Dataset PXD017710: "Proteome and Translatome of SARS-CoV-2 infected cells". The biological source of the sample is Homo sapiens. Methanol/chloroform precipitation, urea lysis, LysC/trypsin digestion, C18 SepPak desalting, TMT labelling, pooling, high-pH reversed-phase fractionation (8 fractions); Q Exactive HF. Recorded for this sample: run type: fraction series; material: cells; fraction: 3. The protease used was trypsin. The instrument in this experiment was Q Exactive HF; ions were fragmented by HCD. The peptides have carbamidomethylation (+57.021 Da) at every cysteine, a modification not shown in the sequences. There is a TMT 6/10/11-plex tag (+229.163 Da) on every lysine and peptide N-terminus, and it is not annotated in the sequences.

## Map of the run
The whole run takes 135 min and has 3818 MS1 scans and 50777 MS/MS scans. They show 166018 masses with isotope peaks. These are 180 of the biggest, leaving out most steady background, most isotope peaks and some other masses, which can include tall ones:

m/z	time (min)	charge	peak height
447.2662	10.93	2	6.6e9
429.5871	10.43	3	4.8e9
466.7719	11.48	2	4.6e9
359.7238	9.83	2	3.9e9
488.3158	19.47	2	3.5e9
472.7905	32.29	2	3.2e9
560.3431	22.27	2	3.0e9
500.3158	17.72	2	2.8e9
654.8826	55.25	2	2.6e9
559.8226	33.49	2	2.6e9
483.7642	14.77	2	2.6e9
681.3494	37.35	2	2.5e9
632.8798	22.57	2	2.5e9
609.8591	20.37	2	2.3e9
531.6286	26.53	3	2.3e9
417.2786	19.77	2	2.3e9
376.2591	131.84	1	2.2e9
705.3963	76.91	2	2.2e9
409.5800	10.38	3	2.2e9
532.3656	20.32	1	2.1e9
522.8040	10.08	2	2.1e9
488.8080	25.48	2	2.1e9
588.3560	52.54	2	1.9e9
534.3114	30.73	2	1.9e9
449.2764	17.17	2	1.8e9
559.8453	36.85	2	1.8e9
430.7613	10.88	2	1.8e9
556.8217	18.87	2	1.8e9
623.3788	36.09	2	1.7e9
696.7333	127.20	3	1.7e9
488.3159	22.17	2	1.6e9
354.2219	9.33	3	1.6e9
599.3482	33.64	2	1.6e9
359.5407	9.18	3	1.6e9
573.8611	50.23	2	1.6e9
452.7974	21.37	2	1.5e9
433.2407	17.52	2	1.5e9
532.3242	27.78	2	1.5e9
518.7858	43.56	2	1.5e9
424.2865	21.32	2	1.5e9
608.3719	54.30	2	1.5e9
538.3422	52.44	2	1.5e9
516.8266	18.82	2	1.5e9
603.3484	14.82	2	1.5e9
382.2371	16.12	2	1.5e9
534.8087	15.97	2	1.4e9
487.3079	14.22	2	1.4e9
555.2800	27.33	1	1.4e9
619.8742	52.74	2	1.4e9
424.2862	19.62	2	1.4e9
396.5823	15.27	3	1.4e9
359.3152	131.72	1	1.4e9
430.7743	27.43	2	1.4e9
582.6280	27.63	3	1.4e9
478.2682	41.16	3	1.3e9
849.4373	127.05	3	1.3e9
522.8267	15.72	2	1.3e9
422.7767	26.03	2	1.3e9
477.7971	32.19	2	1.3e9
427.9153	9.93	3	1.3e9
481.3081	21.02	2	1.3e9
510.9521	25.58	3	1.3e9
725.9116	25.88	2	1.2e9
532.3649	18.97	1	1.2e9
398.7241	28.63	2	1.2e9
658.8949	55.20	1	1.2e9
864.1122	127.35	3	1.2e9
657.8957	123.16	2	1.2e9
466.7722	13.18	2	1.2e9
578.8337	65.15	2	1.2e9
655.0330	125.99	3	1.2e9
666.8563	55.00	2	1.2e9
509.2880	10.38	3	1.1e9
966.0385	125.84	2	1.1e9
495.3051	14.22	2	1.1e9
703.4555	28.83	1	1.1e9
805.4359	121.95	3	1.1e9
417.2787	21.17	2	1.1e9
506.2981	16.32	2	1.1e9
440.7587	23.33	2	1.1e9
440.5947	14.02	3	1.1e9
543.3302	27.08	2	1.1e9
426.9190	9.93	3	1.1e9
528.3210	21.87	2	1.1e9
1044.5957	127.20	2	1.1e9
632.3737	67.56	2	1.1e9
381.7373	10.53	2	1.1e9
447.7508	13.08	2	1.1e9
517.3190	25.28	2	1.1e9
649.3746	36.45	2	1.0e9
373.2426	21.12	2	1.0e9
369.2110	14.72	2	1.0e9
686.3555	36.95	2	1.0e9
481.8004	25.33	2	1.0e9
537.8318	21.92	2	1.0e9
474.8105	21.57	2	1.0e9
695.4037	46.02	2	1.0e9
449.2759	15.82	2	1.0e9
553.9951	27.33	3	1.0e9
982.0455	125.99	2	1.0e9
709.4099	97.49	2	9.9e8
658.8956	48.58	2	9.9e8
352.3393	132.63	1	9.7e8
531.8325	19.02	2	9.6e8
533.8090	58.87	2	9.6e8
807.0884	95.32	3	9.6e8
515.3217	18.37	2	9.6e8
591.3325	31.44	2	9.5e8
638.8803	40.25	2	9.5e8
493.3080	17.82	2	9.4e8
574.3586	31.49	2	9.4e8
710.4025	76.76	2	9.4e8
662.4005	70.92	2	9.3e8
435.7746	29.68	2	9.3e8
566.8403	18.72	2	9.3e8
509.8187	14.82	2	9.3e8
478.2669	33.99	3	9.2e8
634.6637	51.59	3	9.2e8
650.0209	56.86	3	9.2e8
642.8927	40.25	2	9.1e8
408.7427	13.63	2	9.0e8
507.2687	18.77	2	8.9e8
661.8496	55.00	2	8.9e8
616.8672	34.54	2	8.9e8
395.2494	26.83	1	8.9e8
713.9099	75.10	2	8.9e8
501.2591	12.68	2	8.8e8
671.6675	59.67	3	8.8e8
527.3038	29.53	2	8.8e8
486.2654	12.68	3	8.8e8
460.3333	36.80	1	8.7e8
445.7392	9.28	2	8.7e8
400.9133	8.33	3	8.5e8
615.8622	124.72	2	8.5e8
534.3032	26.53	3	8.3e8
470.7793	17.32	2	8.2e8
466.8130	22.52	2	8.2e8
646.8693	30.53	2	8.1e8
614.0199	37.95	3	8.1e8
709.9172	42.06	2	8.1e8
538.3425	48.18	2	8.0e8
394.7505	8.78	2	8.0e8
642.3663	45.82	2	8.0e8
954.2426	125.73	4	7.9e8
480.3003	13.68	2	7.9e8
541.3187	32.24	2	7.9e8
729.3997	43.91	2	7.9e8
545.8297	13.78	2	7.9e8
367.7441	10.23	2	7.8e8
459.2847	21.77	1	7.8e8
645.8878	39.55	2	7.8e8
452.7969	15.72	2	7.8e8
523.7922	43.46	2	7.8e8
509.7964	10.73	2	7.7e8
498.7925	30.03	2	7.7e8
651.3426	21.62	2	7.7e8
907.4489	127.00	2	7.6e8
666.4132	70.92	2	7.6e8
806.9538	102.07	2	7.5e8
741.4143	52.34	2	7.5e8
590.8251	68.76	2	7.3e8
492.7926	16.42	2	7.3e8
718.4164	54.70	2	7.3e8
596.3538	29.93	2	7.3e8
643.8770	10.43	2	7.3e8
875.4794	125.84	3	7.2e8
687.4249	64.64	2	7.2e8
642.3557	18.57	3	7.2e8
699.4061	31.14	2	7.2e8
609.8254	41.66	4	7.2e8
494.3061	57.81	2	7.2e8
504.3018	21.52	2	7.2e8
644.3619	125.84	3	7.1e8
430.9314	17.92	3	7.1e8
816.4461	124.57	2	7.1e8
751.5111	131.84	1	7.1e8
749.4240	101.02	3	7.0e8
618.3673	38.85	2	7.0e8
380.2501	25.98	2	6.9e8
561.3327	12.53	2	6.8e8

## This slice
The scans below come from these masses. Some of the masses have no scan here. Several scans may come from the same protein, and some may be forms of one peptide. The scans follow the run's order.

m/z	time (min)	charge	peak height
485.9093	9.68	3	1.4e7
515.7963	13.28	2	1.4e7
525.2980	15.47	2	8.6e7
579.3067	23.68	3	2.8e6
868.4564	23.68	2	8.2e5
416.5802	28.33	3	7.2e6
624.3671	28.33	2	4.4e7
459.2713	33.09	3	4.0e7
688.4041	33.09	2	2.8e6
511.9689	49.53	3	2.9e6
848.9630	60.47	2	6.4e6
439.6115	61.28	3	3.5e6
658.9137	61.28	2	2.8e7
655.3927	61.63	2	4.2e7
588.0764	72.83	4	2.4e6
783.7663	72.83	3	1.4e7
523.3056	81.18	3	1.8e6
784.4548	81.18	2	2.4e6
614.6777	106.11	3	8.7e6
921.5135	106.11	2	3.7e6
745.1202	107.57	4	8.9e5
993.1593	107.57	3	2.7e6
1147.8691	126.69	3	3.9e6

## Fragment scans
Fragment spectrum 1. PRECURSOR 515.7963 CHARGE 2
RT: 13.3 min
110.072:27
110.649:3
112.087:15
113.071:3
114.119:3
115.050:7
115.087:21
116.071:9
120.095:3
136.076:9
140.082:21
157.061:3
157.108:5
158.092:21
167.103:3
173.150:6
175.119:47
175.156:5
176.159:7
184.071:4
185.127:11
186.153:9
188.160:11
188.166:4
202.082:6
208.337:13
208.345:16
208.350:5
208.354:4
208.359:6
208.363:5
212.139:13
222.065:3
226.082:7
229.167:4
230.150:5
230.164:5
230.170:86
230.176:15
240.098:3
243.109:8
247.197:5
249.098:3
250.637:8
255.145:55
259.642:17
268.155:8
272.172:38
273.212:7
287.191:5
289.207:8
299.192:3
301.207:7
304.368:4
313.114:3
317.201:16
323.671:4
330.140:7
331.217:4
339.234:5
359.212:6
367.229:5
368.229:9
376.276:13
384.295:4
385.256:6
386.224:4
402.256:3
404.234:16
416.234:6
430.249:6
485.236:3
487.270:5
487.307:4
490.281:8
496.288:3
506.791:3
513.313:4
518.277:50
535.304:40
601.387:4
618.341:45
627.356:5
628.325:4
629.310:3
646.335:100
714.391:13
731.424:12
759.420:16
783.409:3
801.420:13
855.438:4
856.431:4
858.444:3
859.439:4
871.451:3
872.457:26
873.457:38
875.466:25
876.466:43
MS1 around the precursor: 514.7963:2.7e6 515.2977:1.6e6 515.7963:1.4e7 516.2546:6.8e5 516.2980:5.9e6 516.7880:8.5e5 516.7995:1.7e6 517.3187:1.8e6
Candidate: SSNQLPR
ID confidence: 99%
Protein: Poly(A) RNA polymerase, mitochondrial (MTPAP, Q9NVV4)
Identified fragments: 646.335 = b4, 230.170 = tag ion, 255.145 = y2-NH3, 518.277 = b3, 175.119 = y1, 618.341 = a4, 272.172 = y2, 158.092 = y1-NH3, 404.234 = b2, 317.201 = b1, 759.420 = b5, 112.087 = imm. R-NH3, 714.391 = y6, 731.424 = a5, 368.229 = y3-NH3, 289.207 = a1, 490.281 = a3, 330.140 = int. SNQ, 385.256 = y3, 627.356 = y5, 157.108 = y1-H2O, 386.224 = b2-H2O, 628.325 = b4-H2O, 513.313 = y4, 506.791 = parent-H2O^2+, 496.288 = y4-NH3, 629.310 = b4-NH3

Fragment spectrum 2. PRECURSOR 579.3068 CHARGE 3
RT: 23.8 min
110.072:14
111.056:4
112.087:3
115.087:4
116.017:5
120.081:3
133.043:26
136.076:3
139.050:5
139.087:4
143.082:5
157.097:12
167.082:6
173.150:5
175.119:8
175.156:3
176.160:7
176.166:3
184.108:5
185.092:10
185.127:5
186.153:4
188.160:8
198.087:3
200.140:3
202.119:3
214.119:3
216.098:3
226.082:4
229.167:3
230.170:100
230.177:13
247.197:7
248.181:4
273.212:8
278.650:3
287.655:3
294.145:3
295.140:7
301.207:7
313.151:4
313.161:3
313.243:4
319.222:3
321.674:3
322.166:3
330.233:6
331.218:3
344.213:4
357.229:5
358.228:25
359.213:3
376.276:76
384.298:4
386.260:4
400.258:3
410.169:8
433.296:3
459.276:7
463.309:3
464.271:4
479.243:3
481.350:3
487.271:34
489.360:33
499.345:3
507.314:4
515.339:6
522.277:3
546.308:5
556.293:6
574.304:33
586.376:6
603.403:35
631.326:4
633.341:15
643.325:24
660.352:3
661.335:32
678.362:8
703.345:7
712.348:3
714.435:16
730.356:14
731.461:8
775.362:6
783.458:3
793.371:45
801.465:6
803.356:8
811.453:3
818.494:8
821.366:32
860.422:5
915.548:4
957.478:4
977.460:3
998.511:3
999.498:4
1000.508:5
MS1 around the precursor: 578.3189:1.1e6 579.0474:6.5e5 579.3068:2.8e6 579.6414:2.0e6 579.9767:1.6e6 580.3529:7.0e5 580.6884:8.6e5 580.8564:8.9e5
Candidate: QESSCPSQNLK
ID confidence: 99%
Protein: DCC-interacting protein 13-beta (APPL2, Q8NEU8)
Identified fragments: 230.170 = tag ion, 376.276 = y1, 793.371 = a5, 603.403 = y3, 487.271 = b2, 489.360 = y2, 574.304 = b3, 821.366 = b5, 661.335 = b4, 133.043 = imm. C(cam), 358.228 = b1, 643.325 = b4-H2O, 714.435 = y4-NH3, 633.341 = a4, 157.097 = int. PS-CO, 185.092 = int. PS, 818.494 = y5, 731.461 = y4, 803.356 = b5-H2O, 459.276 = a2, 295.140 = int. PSQ-H2O, 586.376 = y3-NH3, 801.465 = y5-NH3, 556.293 = b3-H2O, 167.082 = int. PS-H2O, 330.233 = a1, 546.308 = a3, 915.548 = y6, 313.151 = int. PSQ, 216.098 = int. SQ, 198.087 = int. SQ-H2O

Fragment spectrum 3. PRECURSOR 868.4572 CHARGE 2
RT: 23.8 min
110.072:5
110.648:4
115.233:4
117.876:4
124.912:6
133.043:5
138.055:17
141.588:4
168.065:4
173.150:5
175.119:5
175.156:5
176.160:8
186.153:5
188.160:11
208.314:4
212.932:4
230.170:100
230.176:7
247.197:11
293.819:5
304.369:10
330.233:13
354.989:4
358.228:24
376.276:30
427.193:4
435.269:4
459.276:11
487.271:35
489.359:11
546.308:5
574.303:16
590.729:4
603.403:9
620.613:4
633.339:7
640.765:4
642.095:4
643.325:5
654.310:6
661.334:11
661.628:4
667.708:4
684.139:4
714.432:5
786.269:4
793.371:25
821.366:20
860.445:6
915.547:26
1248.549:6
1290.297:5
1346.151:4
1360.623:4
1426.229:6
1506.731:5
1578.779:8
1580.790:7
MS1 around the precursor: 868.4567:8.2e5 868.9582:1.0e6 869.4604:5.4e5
The same neutral mass as scan 2, in a different charge state and at about the same time. The peaks in common include scan 2's b2, b3, b4, b5, y1, y2, y3 and y6.
Candidate: QESSCPSQNLK
ID confidence: 99%
Protein: DCC-interacting protein 13-beta (APPL2, Q8NEU8)
Identified fragments: 230.170 = tag ion, 487.271 = b2, 376.276 = y1, 915.547 = y6, 793.371 = a5, 358.228 = b1, 821.366 = b5, 574.303 = b3, 330.233 = a1, 459.276 = a2, 661.334 = b4, 489.359 = y2, 603.403 = y3, 633.339 = a4, 133.043 = imm. C(cam), 546.308 = a3, 643.325 = b4-H2O, 714.432 = y4-NH3, 427.193 = int. PSQN

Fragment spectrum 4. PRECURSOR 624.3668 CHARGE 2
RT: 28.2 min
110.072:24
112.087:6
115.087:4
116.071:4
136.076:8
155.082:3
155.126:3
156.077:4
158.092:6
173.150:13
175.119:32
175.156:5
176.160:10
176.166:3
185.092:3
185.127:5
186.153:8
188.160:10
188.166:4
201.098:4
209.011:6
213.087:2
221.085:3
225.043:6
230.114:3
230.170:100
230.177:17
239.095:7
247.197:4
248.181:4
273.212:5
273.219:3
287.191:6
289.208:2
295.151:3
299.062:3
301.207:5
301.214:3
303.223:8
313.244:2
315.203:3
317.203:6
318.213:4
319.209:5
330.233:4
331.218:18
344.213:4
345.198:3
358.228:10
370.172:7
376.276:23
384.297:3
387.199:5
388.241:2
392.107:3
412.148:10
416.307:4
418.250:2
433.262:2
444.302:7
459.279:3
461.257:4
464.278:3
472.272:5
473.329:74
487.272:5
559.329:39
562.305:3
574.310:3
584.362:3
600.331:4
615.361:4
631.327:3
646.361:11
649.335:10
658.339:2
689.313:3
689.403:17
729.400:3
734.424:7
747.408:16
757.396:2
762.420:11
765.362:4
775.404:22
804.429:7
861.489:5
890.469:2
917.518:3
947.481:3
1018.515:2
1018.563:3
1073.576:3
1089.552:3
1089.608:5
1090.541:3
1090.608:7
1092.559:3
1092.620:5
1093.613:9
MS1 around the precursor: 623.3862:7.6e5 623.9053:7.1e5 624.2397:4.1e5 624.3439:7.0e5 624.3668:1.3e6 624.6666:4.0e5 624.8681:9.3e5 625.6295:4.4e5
Candidate: TLDSEPK
ID confidence: 99%
Protein: Glutamine synthetase (GLUL, P15104)
Identified fragments: 230.170 = tag ion, 473.329 = y2, 559.329 = b3, 376.276 = y1, 775.404 = b5, 331.218 = b1, 689.403 = y4, 747.408 = a5, 646.361 = b4, 303.223 = a1, 444.302 = b2, 804.429 = y5, 416.307 = a2, 615.361 = parent-H2O^2+, 917.518 = y6, 584.362 = y3-H2O, 757.396 = b5-H2O

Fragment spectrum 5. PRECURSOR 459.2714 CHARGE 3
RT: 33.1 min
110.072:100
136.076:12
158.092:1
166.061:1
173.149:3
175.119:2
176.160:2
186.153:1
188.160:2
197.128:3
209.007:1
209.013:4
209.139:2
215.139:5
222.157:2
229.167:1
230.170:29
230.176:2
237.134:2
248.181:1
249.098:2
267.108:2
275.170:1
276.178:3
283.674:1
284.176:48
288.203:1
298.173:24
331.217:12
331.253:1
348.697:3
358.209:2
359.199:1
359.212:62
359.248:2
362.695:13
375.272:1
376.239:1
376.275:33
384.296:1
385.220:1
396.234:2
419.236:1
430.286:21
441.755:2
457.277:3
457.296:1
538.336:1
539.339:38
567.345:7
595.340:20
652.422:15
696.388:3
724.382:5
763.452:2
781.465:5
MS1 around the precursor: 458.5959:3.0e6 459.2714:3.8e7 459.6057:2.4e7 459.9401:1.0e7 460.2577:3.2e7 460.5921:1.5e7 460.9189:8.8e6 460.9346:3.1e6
Candidate: EVHELYK
ID confidence: 99%
Protein: RNA-binding protein RO60 (RO60, P10155)
Identified fragments: 110.072 = imm. H, 359.212 = b1, 539.339 = y2, 376.275 = y1, 230.170 = tag ion, 298.173 = b3^2+, 430.286 = a2, 595.340 = b3, 652.422 = y3, 362.695 = b4^2+, 136.076 = imm. Y, 331.217 = a1, 567.345 = a3, 724.382 = b4, 781.465 = y4, 696.388 = a4, 267.108 = int. HE, 237.134 = int. VH, 249.098 = int. HE-H2O, 763.452 = y4-H2O, 359.248 = y1-NH3, 209.139 = int. VH-CO, 419.236 = b5^2+

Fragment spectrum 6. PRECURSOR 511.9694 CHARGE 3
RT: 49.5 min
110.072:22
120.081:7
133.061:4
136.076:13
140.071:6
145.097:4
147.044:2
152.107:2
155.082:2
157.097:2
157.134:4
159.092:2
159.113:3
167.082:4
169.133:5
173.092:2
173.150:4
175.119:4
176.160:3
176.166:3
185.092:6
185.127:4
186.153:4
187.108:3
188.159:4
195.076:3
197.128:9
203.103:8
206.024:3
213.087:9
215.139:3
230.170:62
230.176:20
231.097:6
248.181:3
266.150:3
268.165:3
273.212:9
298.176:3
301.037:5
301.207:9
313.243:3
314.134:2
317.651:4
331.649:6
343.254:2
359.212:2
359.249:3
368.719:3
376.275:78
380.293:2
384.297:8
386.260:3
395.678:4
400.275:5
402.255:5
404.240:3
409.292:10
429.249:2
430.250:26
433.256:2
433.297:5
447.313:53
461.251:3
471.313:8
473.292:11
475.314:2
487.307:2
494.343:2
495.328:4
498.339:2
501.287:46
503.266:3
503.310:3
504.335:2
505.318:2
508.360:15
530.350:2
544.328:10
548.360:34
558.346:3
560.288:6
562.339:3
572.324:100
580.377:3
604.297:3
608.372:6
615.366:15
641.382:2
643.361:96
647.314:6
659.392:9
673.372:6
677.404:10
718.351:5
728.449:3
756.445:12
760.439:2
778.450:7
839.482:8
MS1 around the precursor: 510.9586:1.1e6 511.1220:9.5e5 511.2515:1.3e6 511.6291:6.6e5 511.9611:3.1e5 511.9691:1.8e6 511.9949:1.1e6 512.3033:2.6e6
Candidate: AEAAALTETAK
ID confidence: 99%
Protein: ATP-binding cassette sub-family C member 4 (ABCC4, O15439)
Identified fragments: 572.324 = b4, 643.361 = b5, 376.275 = y1, 230.170 = tag ion, 447.313 = y2, 501.287 = b3, 548.360 = y3, 430.250 = b2, 615.366 = a5, 756.445 = b6, 473.292 = a3, 544.328 = a4, 677.404 = y4, 197.128 = int. LT-H2O, 213.087 = int. TE-H2O, 301.207 = b1, 273.212 = a1, 659.392 = y4-H2O, 203.103 = int. TE-CO, 839.482 = b7-H2O, 778.450 = y5, 231.097 = int. TE, 402.255 = a2, 157.134 = int. AL-CO, 145.097 = int. TA-CO, 185.127 = int. AL, 359.249 = y1-NH3, 215.139 = int. LT, 728.449 = a6, 155.082 = int. TA-H2O, 173.092 = int. TA, 760.439 = y5-H2O, 530.350 = y3-H2O

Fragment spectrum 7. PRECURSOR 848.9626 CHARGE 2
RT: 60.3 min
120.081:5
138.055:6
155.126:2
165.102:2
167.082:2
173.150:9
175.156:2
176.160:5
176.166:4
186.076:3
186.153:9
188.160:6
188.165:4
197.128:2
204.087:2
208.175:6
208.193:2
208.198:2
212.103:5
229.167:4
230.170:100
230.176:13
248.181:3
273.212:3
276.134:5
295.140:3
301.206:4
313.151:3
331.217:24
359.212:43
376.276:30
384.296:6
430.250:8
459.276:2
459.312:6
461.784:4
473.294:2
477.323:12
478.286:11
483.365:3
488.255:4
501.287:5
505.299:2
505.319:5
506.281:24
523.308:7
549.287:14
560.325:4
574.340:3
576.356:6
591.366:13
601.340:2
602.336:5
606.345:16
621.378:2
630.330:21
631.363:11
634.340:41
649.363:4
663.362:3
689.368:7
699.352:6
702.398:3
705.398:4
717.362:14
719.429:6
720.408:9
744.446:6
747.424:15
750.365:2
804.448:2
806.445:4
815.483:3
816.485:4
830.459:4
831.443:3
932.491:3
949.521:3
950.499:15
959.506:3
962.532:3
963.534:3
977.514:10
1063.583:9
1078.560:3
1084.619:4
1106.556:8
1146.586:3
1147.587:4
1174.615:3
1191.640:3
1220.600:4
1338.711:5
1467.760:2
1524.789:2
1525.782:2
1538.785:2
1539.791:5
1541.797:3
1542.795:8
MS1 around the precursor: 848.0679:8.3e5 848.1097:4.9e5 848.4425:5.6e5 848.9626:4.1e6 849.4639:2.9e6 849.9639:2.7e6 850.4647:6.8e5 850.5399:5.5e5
Candidate: EFQLTEENTK
ID confidence: 99%
Protein: Poly(A) RNA polymerase, mitochondrial (MTPAP, Q9NVV4)
Identified fragments: 230.170 = tag ion, 359.212 = b1, 634.340 = b3, 376.276 = y1, 331.217 = a1, 506.281 = b2, 606.345 = a3, 747.424 = b4, 950.499 = y6, 591.366 = y3, 477.323 = y2, 478.286 = a2, 977.514 = b6, 720.408 = y4, 1063.583 = y7, 1106.556 = b7, 719.429 = a4, 459.312 = y2-H2O, 120.081 = imm. F, 276.134 = int. FQ, 1338.711 = y9, 1220.600 = b8, 830.459 = b5-H2O, 949.521 = a6, 702.398 = y4-H2O, 1174.615 = y8-NH3, 959.506 = b6-H2O, 1191.640 = y8, 574.340 = y3-NH3, 1078.560 = a7, 831.443 = b5-NH3, 932.491 = y6-H2O

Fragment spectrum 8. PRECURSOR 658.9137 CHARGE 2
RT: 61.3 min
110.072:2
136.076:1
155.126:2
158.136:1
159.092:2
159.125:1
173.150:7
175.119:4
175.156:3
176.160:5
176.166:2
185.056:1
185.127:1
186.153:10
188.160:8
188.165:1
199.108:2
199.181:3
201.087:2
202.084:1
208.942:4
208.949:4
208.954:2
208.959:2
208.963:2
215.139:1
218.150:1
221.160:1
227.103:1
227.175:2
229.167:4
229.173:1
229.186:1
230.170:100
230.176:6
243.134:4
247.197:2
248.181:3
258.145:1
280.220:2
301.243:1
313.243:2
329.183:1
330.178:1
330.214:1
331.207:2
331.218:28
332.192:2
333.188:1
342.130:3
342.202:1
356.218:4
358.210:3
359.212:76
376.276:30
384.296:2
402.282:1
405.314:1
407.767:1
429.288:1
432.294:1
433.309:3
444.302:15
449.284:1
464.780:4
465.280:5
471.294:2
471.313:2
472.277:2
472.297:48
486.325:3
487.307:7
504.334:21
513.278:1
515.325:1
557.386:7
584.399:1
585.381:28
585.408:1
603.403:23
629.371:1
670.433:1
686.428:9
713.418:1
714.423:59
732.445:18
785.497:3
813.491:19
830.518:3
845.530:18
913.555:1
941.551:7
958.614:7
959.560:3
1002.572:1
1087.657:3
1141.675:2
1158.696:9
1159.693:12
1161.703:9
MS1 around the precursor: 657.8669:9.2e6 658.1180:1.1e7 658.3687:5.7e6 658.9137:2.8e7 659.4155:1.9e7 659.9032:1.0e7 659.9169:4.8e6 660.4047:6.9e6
Candidate: EIIEVQK
ID confidence: 99%
Protein: DCC-interacting protein 13-beta (APPL2, Q8NEU8)
Identified fragments: 230.170 = tag ion, 359.212 = b1, 714.423 = b4, 472.297 = b2, 376.276 = y1, 585.381 = b3, 331.218 = a1, 603.403 = y3, 504.334 = y2, 813.491 = b5, 732.445 = y4, 845.530 = y5, 444.302 = a2, 686.428 = a4, 958.614 = y6, 941.551 = b6, 487.307 = y2-NH3, 557.386 = a3, 243.134 = int. IE, 356.218 = int. IIE, 486.325 = y2-H2O, 785.497 = a5, 358.210 = y4-NH3^2+, 199.181 = int. II-CO, 227.175 = int. II, 471.294 = y6-NH3^2+, 913.555 = a6, 215.139 = int. IE-CO, 342.202 = int. IEV

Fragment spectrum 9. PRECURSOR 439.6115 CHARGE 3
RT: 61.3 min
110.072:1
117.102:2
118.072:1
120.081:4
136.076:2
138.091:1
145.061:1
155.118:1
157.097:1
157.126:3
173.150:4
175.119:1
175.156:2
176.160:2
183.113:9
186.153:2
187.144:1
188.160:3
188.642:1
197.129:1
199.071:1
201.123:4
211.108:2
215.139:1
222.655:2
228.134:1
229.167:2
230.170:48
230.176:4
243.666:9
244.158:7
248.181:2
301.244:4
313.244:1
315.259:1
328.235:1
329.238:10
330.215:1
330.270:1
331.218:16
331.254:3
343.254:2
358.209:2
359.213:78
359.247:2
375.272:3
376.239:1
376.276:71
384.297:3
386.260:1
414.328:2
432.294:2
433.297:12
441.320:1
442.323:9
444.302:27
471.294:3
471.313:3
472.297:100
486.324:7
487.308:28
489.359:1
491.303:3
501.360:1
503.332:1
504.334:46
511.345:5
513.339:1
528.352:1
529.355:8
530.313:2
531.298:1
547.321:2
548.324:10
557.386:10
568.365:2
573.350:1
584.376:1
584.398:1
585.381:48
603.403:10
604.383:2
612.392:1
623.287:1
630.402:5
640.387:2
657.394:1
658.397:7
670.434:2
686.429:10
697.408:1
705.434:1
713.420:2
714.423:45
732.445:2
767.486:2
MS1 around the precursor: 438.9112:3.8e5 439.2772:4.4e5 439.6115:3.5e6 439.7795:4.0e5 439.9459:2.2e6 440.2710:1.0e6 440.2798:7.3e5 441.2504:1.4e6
The same neutral mass as scan 8, at another charge and at about the same time. The peaks in common include scan 8's b1, b2, b3, b4, y1, y2, y3 and y4.
Candidate: EIIEVQK
ID confidence: 99%
Protein: DCC-interacting protein 13-beta (APPL2, Q8NEU8)
Identified fragments: 472.297 = b2, 359.213 = b1, 376.276 = y1, 585.381 = b3, 230.170 = tag ion, 504.334 = y2, 714.423 = b4, 487.308 = y2-NH3, 444.302 = a2, 331.218 = a1, 686.429 = a4, 603.403 = y3, 557.386 = a3, 486.324 = y2-H2O, 244.158 = y2-NH3^2+, 471.294 = y6-NH3^2+, 732.445 = y4, 358.209 = y4-NH3^2+, 359.247 = y1-NH3, 228.134 = int. VQ, 188.642 = y1^2+

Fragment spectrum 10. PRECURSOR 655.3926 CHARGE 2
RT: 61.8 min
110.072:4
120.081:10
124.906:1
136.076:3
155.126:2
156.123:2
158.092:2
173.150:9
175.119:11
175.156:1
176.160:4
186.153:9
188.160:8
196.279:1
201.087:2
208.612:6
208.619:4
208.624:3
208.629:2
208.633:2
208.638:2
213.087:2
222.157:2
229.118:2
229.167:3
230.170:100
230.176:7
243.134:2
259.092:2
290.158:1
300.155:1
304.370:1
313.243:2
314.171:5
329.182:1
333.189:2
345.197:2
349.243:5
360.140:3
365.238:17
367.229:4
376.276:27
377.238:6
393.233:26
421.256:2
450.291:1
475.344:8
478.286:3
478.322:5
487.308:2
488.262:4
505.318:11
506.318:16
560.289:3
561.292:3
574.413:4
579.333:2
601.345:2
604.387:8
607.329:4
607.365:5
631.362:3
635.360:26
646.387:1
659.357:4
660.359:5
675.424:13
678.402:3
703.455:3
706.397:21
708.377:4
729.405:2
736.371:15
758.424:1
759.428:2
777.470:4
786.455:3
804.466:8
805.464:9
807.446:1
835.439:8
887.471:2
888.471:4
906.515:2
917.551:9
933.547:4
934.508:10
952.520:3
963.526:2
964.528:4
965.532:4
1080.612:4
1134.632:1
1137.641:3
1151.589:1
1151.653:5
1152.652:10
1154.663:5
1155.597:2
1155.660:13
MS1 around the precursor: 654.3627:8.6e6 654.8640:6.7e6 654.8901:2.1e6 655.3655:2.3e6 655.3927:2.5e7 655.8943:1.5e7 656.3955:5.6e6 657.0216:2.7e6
Candidate: YLEAVEK
ID confidence: 99%
Protein: RNA-binding protein RO60 (RO60, P10155)
Identified fragments: 230.170 = tag ion, 376.276 = y1, 393.233 = b1, 635.360 = b3, 706.397 = b4, 365.238 = a1, 506.318 = b2, 675.424 = y4, 505.318 = y2, 934.508 = b6, 917.551 = y6, 805.464 = b5, 804.466 = y5, 604.387 = y3, 607.365 = a3, 478.322 = a2, 314.171 = int. LEA, 777.470 = a5, 136.076 = imm. Y, 678.402 = a4, 786.455 = y5-H2O, 906.515 = a6, 487.308 = y2-H2O, 646.387 = parent-H2O^2+, 300.155 = int. EAV
Likely also present: FTEEVVK, 2+, precursor 655.39. Ions: 475.344 = y2, 478.286 = b2, 574.413 = y3, 607.329 = b3, 703.455 = y4, 736.371 = b4, 835.439 = b5, 933.547 = y6

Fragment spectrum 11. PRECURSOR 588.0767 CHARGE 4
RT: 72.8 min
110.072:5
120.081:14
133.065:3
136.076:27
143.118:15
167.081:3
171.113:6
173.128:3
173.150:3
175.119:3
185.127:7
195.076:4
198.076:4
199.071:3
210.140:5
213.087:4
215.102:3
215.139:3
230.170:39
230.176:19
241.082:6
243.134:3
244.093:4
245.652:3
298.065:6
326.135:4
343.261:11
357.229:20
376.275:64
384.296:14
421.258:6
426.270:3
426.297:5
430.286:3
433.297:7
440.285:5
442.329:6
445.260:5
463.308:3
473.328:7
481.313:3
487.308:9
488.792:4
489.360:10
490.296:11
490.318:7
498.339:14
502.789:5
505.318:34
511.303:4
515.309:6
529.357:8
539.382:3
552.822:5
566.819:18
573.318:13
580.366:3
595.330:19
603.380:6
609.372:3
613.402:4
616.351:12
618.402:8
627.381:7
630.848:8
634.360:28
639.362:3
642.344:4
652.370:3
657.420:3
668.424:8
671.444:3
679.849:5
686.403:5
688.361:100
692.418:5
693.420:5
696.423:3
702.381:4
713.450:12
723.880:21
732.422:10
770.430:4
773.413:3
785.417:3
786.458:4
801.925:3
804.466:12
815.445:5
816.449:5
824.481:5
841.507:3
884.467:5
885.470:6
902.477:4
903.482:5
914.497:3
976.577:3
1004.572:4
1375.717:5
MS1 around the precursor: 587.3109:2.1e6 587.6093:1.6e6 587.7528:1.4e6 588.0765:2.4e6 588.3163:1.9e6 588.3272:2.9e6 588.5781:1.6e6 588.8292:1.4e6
Candidate: VRIDQYQGADAVGLEEK
ID confidence: 99%
Protein: Thioredoxin-like protein 1 (TXNL1, O43396)
Identified fragments: 688.361 = b10^2+, 376.275 = y1, 230.170 = tag ion, 505.318 = y2, 634.360 = y3, 136.076 = imm. Y, 723.880 = b11^2+, 357.229 = b4^2+, 595.330 = b8^2+, 566.819 = b7^2+, 143.118 = int. AV-CO, 616.351 = y3-H2O, 713.450 = b4, 804.466 = y5, 487.308 = y2-H2O, 630.848 = b9^2+, 421.258 = b5^2+, 171.113 = int. AV, 824.481 = b5-NH3, 502.789 = b6^2+, 1375.717 = b10, 679.849 = b10-NH3^2+, 244.093 = int. DQ, 786.458 = y5-H2O, 1004.572 = b6, 976.577 = a6, 696.423 = b4-NH3, 841.507 = b5, 215.139 = int. LE-CO, 801.925 = b13^2+, 243.134 = int. LE, 773.413 = b12^2+

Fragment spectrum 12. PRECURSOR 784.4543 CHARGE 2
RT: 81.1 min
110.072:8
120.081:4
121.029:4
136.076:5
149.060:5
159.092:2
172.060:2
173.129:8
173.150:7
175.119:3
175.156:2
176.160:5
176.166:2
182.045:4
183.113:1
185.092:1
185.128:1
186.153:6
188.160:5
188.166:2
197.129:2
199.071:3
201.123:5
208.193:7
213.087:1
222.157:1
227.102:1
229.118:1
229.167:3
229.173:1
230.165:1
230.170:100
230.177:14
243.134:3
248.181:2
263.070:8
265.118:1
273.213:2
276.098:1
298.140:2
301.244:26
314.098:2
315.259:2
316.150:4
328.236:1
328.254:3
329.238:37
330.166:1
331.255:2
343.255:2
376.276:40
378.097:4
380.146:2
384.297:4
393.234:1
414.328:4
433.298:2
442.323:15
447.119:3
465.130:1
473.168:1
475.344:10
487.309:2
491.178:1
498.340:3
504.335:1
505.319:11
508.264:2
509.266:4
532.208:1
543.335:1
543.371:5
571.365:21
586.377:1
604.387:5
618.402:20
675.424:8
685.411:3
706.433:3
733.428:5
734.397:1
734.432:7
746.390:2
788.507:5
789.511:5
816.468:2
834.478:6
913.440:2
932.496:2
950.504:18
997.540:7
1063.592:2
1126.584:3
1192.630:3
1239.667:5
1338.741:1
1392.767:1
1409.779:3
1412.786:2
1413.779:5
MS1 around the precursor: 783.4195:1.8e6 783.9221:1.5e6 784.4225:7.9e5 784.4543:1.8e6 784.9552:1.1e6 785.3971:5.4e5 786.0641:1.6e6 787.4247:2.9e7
Candidate: VIEYTDLEK
ID confidence: 99%
Protein: ATP-binding cassette sub-family C member 4 (ABCC4, O15439)
Identified fragments: 230.170 = tag ion, 376.276 = y1, 329.238 = b1, 301.244 = a1, 571.365 = b3, 618.402 = y3, 950.504 = b6, 442.323 = b2, 505.319 = y2, 734.432 = b4, 997.540 = y6, 834.478 = y5, 201.123 = int. DL-CO, 136.076 = imm. Y, 1239.667 = y8, 543.371 = a3, 733.428 = y4, 414.328 = a2, 1126.584 = y7, 1192.630 = b8, 706.433 = a4, 243.134 = int. IE, 1063.592 = b7, 932.496 = b6-H2O, 816.468 = y5-H2O, 487.309 = y2-H2O, 380.146 = int. YTD, 229.118 = int. DL, 265.118 = int. YT, 330.166 = int. TDL

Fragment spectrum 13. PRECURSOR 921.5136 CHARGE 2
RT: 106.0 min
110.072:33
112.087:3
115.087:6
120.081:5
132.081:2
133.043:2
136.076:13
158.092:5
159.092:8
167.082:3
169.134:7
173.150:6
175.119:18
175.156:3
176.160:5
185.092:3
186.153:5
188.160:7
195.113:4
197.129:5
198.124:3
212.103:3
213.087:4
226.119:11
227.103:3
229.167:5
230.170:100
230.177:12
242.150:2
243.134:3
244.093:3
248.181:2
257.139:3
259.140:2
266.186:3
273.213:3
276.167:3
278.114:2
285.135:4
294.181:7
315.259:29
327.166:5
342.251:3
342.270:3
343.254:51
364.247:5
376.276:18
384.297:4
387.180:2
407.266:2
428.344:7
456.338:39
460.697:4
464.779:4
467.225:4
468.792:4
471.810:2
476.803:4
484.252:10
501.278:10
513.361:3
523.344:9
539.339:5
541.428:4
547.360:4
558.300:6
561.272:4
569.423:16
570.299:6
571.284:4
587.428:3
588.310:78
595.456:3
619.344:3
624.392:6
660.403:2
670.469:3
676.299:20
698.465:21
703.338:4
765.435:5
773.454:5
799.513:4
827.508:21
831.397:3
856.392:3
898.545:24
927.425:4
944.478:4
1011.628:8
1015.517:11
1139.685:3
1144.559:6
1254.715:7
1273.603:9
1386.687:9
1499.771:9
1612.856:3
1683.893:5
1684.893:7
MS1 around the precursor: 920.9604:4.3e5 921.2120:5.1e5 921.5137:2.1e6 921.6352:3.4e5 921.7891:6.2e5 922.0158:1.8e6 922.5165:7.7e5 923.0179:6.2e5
Candidate: LLLEEALQDSPQTR
ID confidence: 99%
Protein: DCC-interacting protein 13-beta (APPL2, Q8NEU8)
Identified fragments: 230.170 = tag ion, 588.310 = y5, 343.254 = b1, 456.338 = b2, 315.259 = a1, 898.545 = b6, 827.508 = b5, 698.465 = b4, 175.119 = y1, 569.423 = b3, 1015.517 = y9, 226.119 = int. PQ, 484.252 = y4-NH3, 501.278 = y4, 1499.771 = y13, 1273.603 = y11, 1386.687 = y12, 1011.628 = b7, 1254.715 = b9, 428.344 = a2, 1144.559 = y10, 570.299 = y5-H2O, 158.092 = y1-NH3, 327.166 = int. PQT, 703.338 = y6, 541.428 = a3, 571.284 = y5-NH3, 799.513 = a5, 944.478 = y8, 831.397 = y7, 670.469 = a4, 276.167 = y2, 167.082 = int. SP-H2O, 198.124 = int. PQ-CO, 244.093 = int. QD, 1139.685 = b8, 243.134 = int. LE, 112.087 = imm. R-NH3, 185.092 = int. SP, 259.140 = y2-NH3, 242.150 = int. LQ

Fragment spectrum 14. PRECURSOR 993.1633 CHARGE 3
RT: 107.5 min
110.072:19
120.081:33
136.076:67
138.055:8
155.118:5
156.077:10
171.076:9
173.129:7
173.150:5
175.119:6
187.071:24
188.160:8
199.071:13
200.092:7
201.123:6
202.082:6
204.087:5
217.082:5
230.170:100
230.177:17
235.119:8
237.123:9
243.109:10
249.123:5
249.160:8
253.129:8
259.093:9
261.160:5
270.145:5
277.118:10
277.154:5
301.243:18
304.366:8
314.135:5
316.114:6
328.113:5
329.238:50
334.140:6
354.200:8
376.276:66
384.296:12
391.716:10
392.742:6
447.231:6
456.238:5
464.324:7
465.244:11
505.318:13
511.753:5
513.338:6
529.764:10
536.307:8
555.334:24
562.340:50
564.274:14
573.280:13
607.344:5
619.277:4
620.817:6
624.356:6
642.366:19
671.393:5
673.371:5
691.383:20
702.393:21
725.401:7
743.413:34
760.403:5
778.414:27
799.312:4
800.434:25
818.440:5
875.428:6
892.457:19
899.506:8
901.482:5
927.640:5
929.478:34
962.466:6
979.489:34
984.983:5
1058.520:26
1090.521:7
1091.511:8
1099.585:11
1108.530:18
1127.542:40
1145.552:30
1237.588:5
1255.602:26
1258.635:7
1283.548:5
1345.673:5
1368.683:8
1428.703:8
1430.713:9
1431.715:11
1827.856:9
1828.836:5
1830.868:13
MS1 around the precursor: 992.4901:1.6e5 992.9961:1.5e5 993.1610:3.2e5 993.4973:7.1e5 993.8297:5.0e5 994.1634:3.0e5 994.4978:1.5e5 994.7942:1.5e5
Candidate: VPESTGEESLSTYIFESNSEGEK
ID confidence: 90%
Protein: DCC-interacting protein 13-beta (APPL2, Q8NEU8)
Identified fragments: 230.170 = tag ion, 136.076 = imm. Y, 376.276 = y1, 329.238 = b1, 562.340 = y3, 1127.542 = b9-H2O, 743.413 = b5, 979.489 = y7, 929.478 = b7, 120.081 = imm. F, 1145.552 = b9, 778.414 = y5, 1255.602 = y9, 1058.520 = b8, 800.434 = b6, 187.071 = int. GE, 555.334 = b3, 691.383 = y4, 642.366 = b4, 892.457 = y6, 1108.530 = y8, 301.243 = a1, 199.071 = int. ES-H2O, 505.318 = y2, 277.118 = int. FE, 259.093 = int. EE, 1428.703 = b12-H2O, 1368.683 = y10, 1091.511 = y8-NH3, 249.160 = int. YI-CO, 1258.635 = b10, 173.129 = int. SL-CO, 1090.521 = y8-H2O, 725.401 = b5-H2O, 201.123 = int. SL, 624.356 = b4-H2O, 316.114 = int. GEE, 962.466 = y7-NH3, 202.082 = int. SN, 875.428 = y6-NH3, 261.160 = int. IF, 314.135 = int. PES, 901.482 = a7, 249.123 = int. FE-CO, 1237.588 = y9-H2O, 673.371 = y4-H2O, 217.082 = int. ES, 760.403 = y5-H2O, 277.154 = int. YI, 1345.673 = b11

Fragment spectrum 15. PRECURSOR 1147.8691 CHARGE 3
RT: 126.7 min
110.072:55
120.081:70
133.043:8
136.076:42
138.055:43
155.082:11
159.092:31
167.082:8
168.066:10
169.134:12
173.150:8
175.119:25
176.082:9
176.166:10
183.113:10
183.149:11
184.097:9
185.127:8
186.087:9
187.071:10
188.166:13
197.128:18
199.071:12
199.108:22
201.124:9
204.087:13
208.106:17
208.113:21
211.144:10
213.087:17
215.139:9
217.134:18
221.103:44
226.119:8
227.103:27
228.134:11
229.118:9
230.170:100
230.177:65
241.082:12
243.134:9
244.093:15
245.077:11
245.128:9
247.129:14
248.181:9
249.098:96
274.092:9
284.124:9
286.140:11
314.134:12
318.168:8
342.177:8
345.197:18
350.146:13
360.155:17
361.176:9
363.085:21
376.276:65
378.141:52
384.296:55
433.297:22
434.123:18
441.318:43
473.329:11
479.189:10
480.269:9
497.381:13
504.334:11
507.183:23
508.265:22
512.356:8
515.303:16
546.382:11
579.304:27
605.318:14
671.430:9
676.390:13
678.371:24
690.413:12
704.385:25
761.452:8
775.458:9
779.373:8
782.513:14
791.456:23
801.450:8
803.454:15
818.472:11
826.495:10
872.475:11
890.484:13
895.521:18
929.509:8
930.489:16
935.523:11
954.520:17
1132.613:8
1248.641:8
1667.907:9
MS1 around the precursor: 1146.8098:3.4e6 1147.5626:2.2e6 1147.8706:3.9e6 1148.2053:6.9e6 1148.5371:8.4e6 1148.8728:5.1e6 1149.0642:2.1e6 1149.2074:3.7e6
Candidate: no confident match

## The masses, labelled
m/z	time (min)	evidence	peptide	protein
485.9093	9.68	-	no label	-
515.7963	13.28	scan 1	SSNQLPR	MTPAP
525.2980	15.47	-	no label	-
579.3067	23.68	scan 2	QESSCPSQNLK	APPL2
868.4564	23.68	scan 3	QESSCPSQNLK	APPL2
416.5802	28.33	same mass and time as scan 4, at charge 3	TLDSEPK	GLUL
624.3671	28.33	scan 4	TLDSEPK	GLUL
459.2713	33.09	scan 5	EVHELYK	RO60
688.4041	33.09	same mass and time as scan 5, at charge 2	EVHELYK	RO60
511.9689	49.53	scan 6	AEAAALTETAK	ABCC4
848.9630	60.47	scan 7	EFQLTEENTK	MTPAP
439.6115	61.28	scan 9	EIIEVQK	APPL2
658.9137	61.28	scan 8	EIIEVQK	APPL2
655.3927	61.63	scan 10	YLEAVEK	RO60
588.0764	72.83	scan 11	VRIDQYQGADAVGLEEK	TXNL1
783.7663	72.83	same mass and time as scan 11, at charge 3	VRIDQYQGADAVGLEEK	TXNL1
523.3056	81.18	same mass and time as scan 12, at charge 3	VIEYTDLEK	ABCC4
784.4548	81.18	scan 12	VIEYTDLEK	ABCC4
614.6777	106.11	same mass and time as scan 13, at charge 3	LLLEEALQDSPQTR	APPL2
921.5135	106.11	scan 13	LLLEEALQDSPQTR	APPL2
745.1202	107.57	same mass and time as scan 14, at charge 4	VPESTGEESLSTYIFESNSEGEK	APPL2
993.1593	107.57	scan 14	VPESTGEESLSTYIFESNSEGEK	APPL2
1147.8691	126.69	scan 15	no label	-

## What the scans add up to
- Scans 1 and 7: 2 peptides of Poly(A) RNA polymerase, mitochondrial (MTPAP, Q9NVV4). These scans cover residues 165-171 and 196-205 of its 582 residues.
- Scans 2, 3, 8, 9, 13 and 14: 4 peptides of DCC-interacting protein 13-beta (APPL2, Q8NEU8). These scans cover residues 7-20, 408-418, 582-604 and 614-620 of its 664 residues.
- Scans 5 and 10: 2 peptides of RNA-binding protein RO60 (RO60, P10155). These scans cover residues 208-214 and 228-234 of its 538 residues.
- Scans 6 and 12: 2 peptides of ATP-binding cassette sub-family C member 4 (ABCC4, O15439). These scans cover residues 1013-1021 and 1279-1289 of its 1325 residues.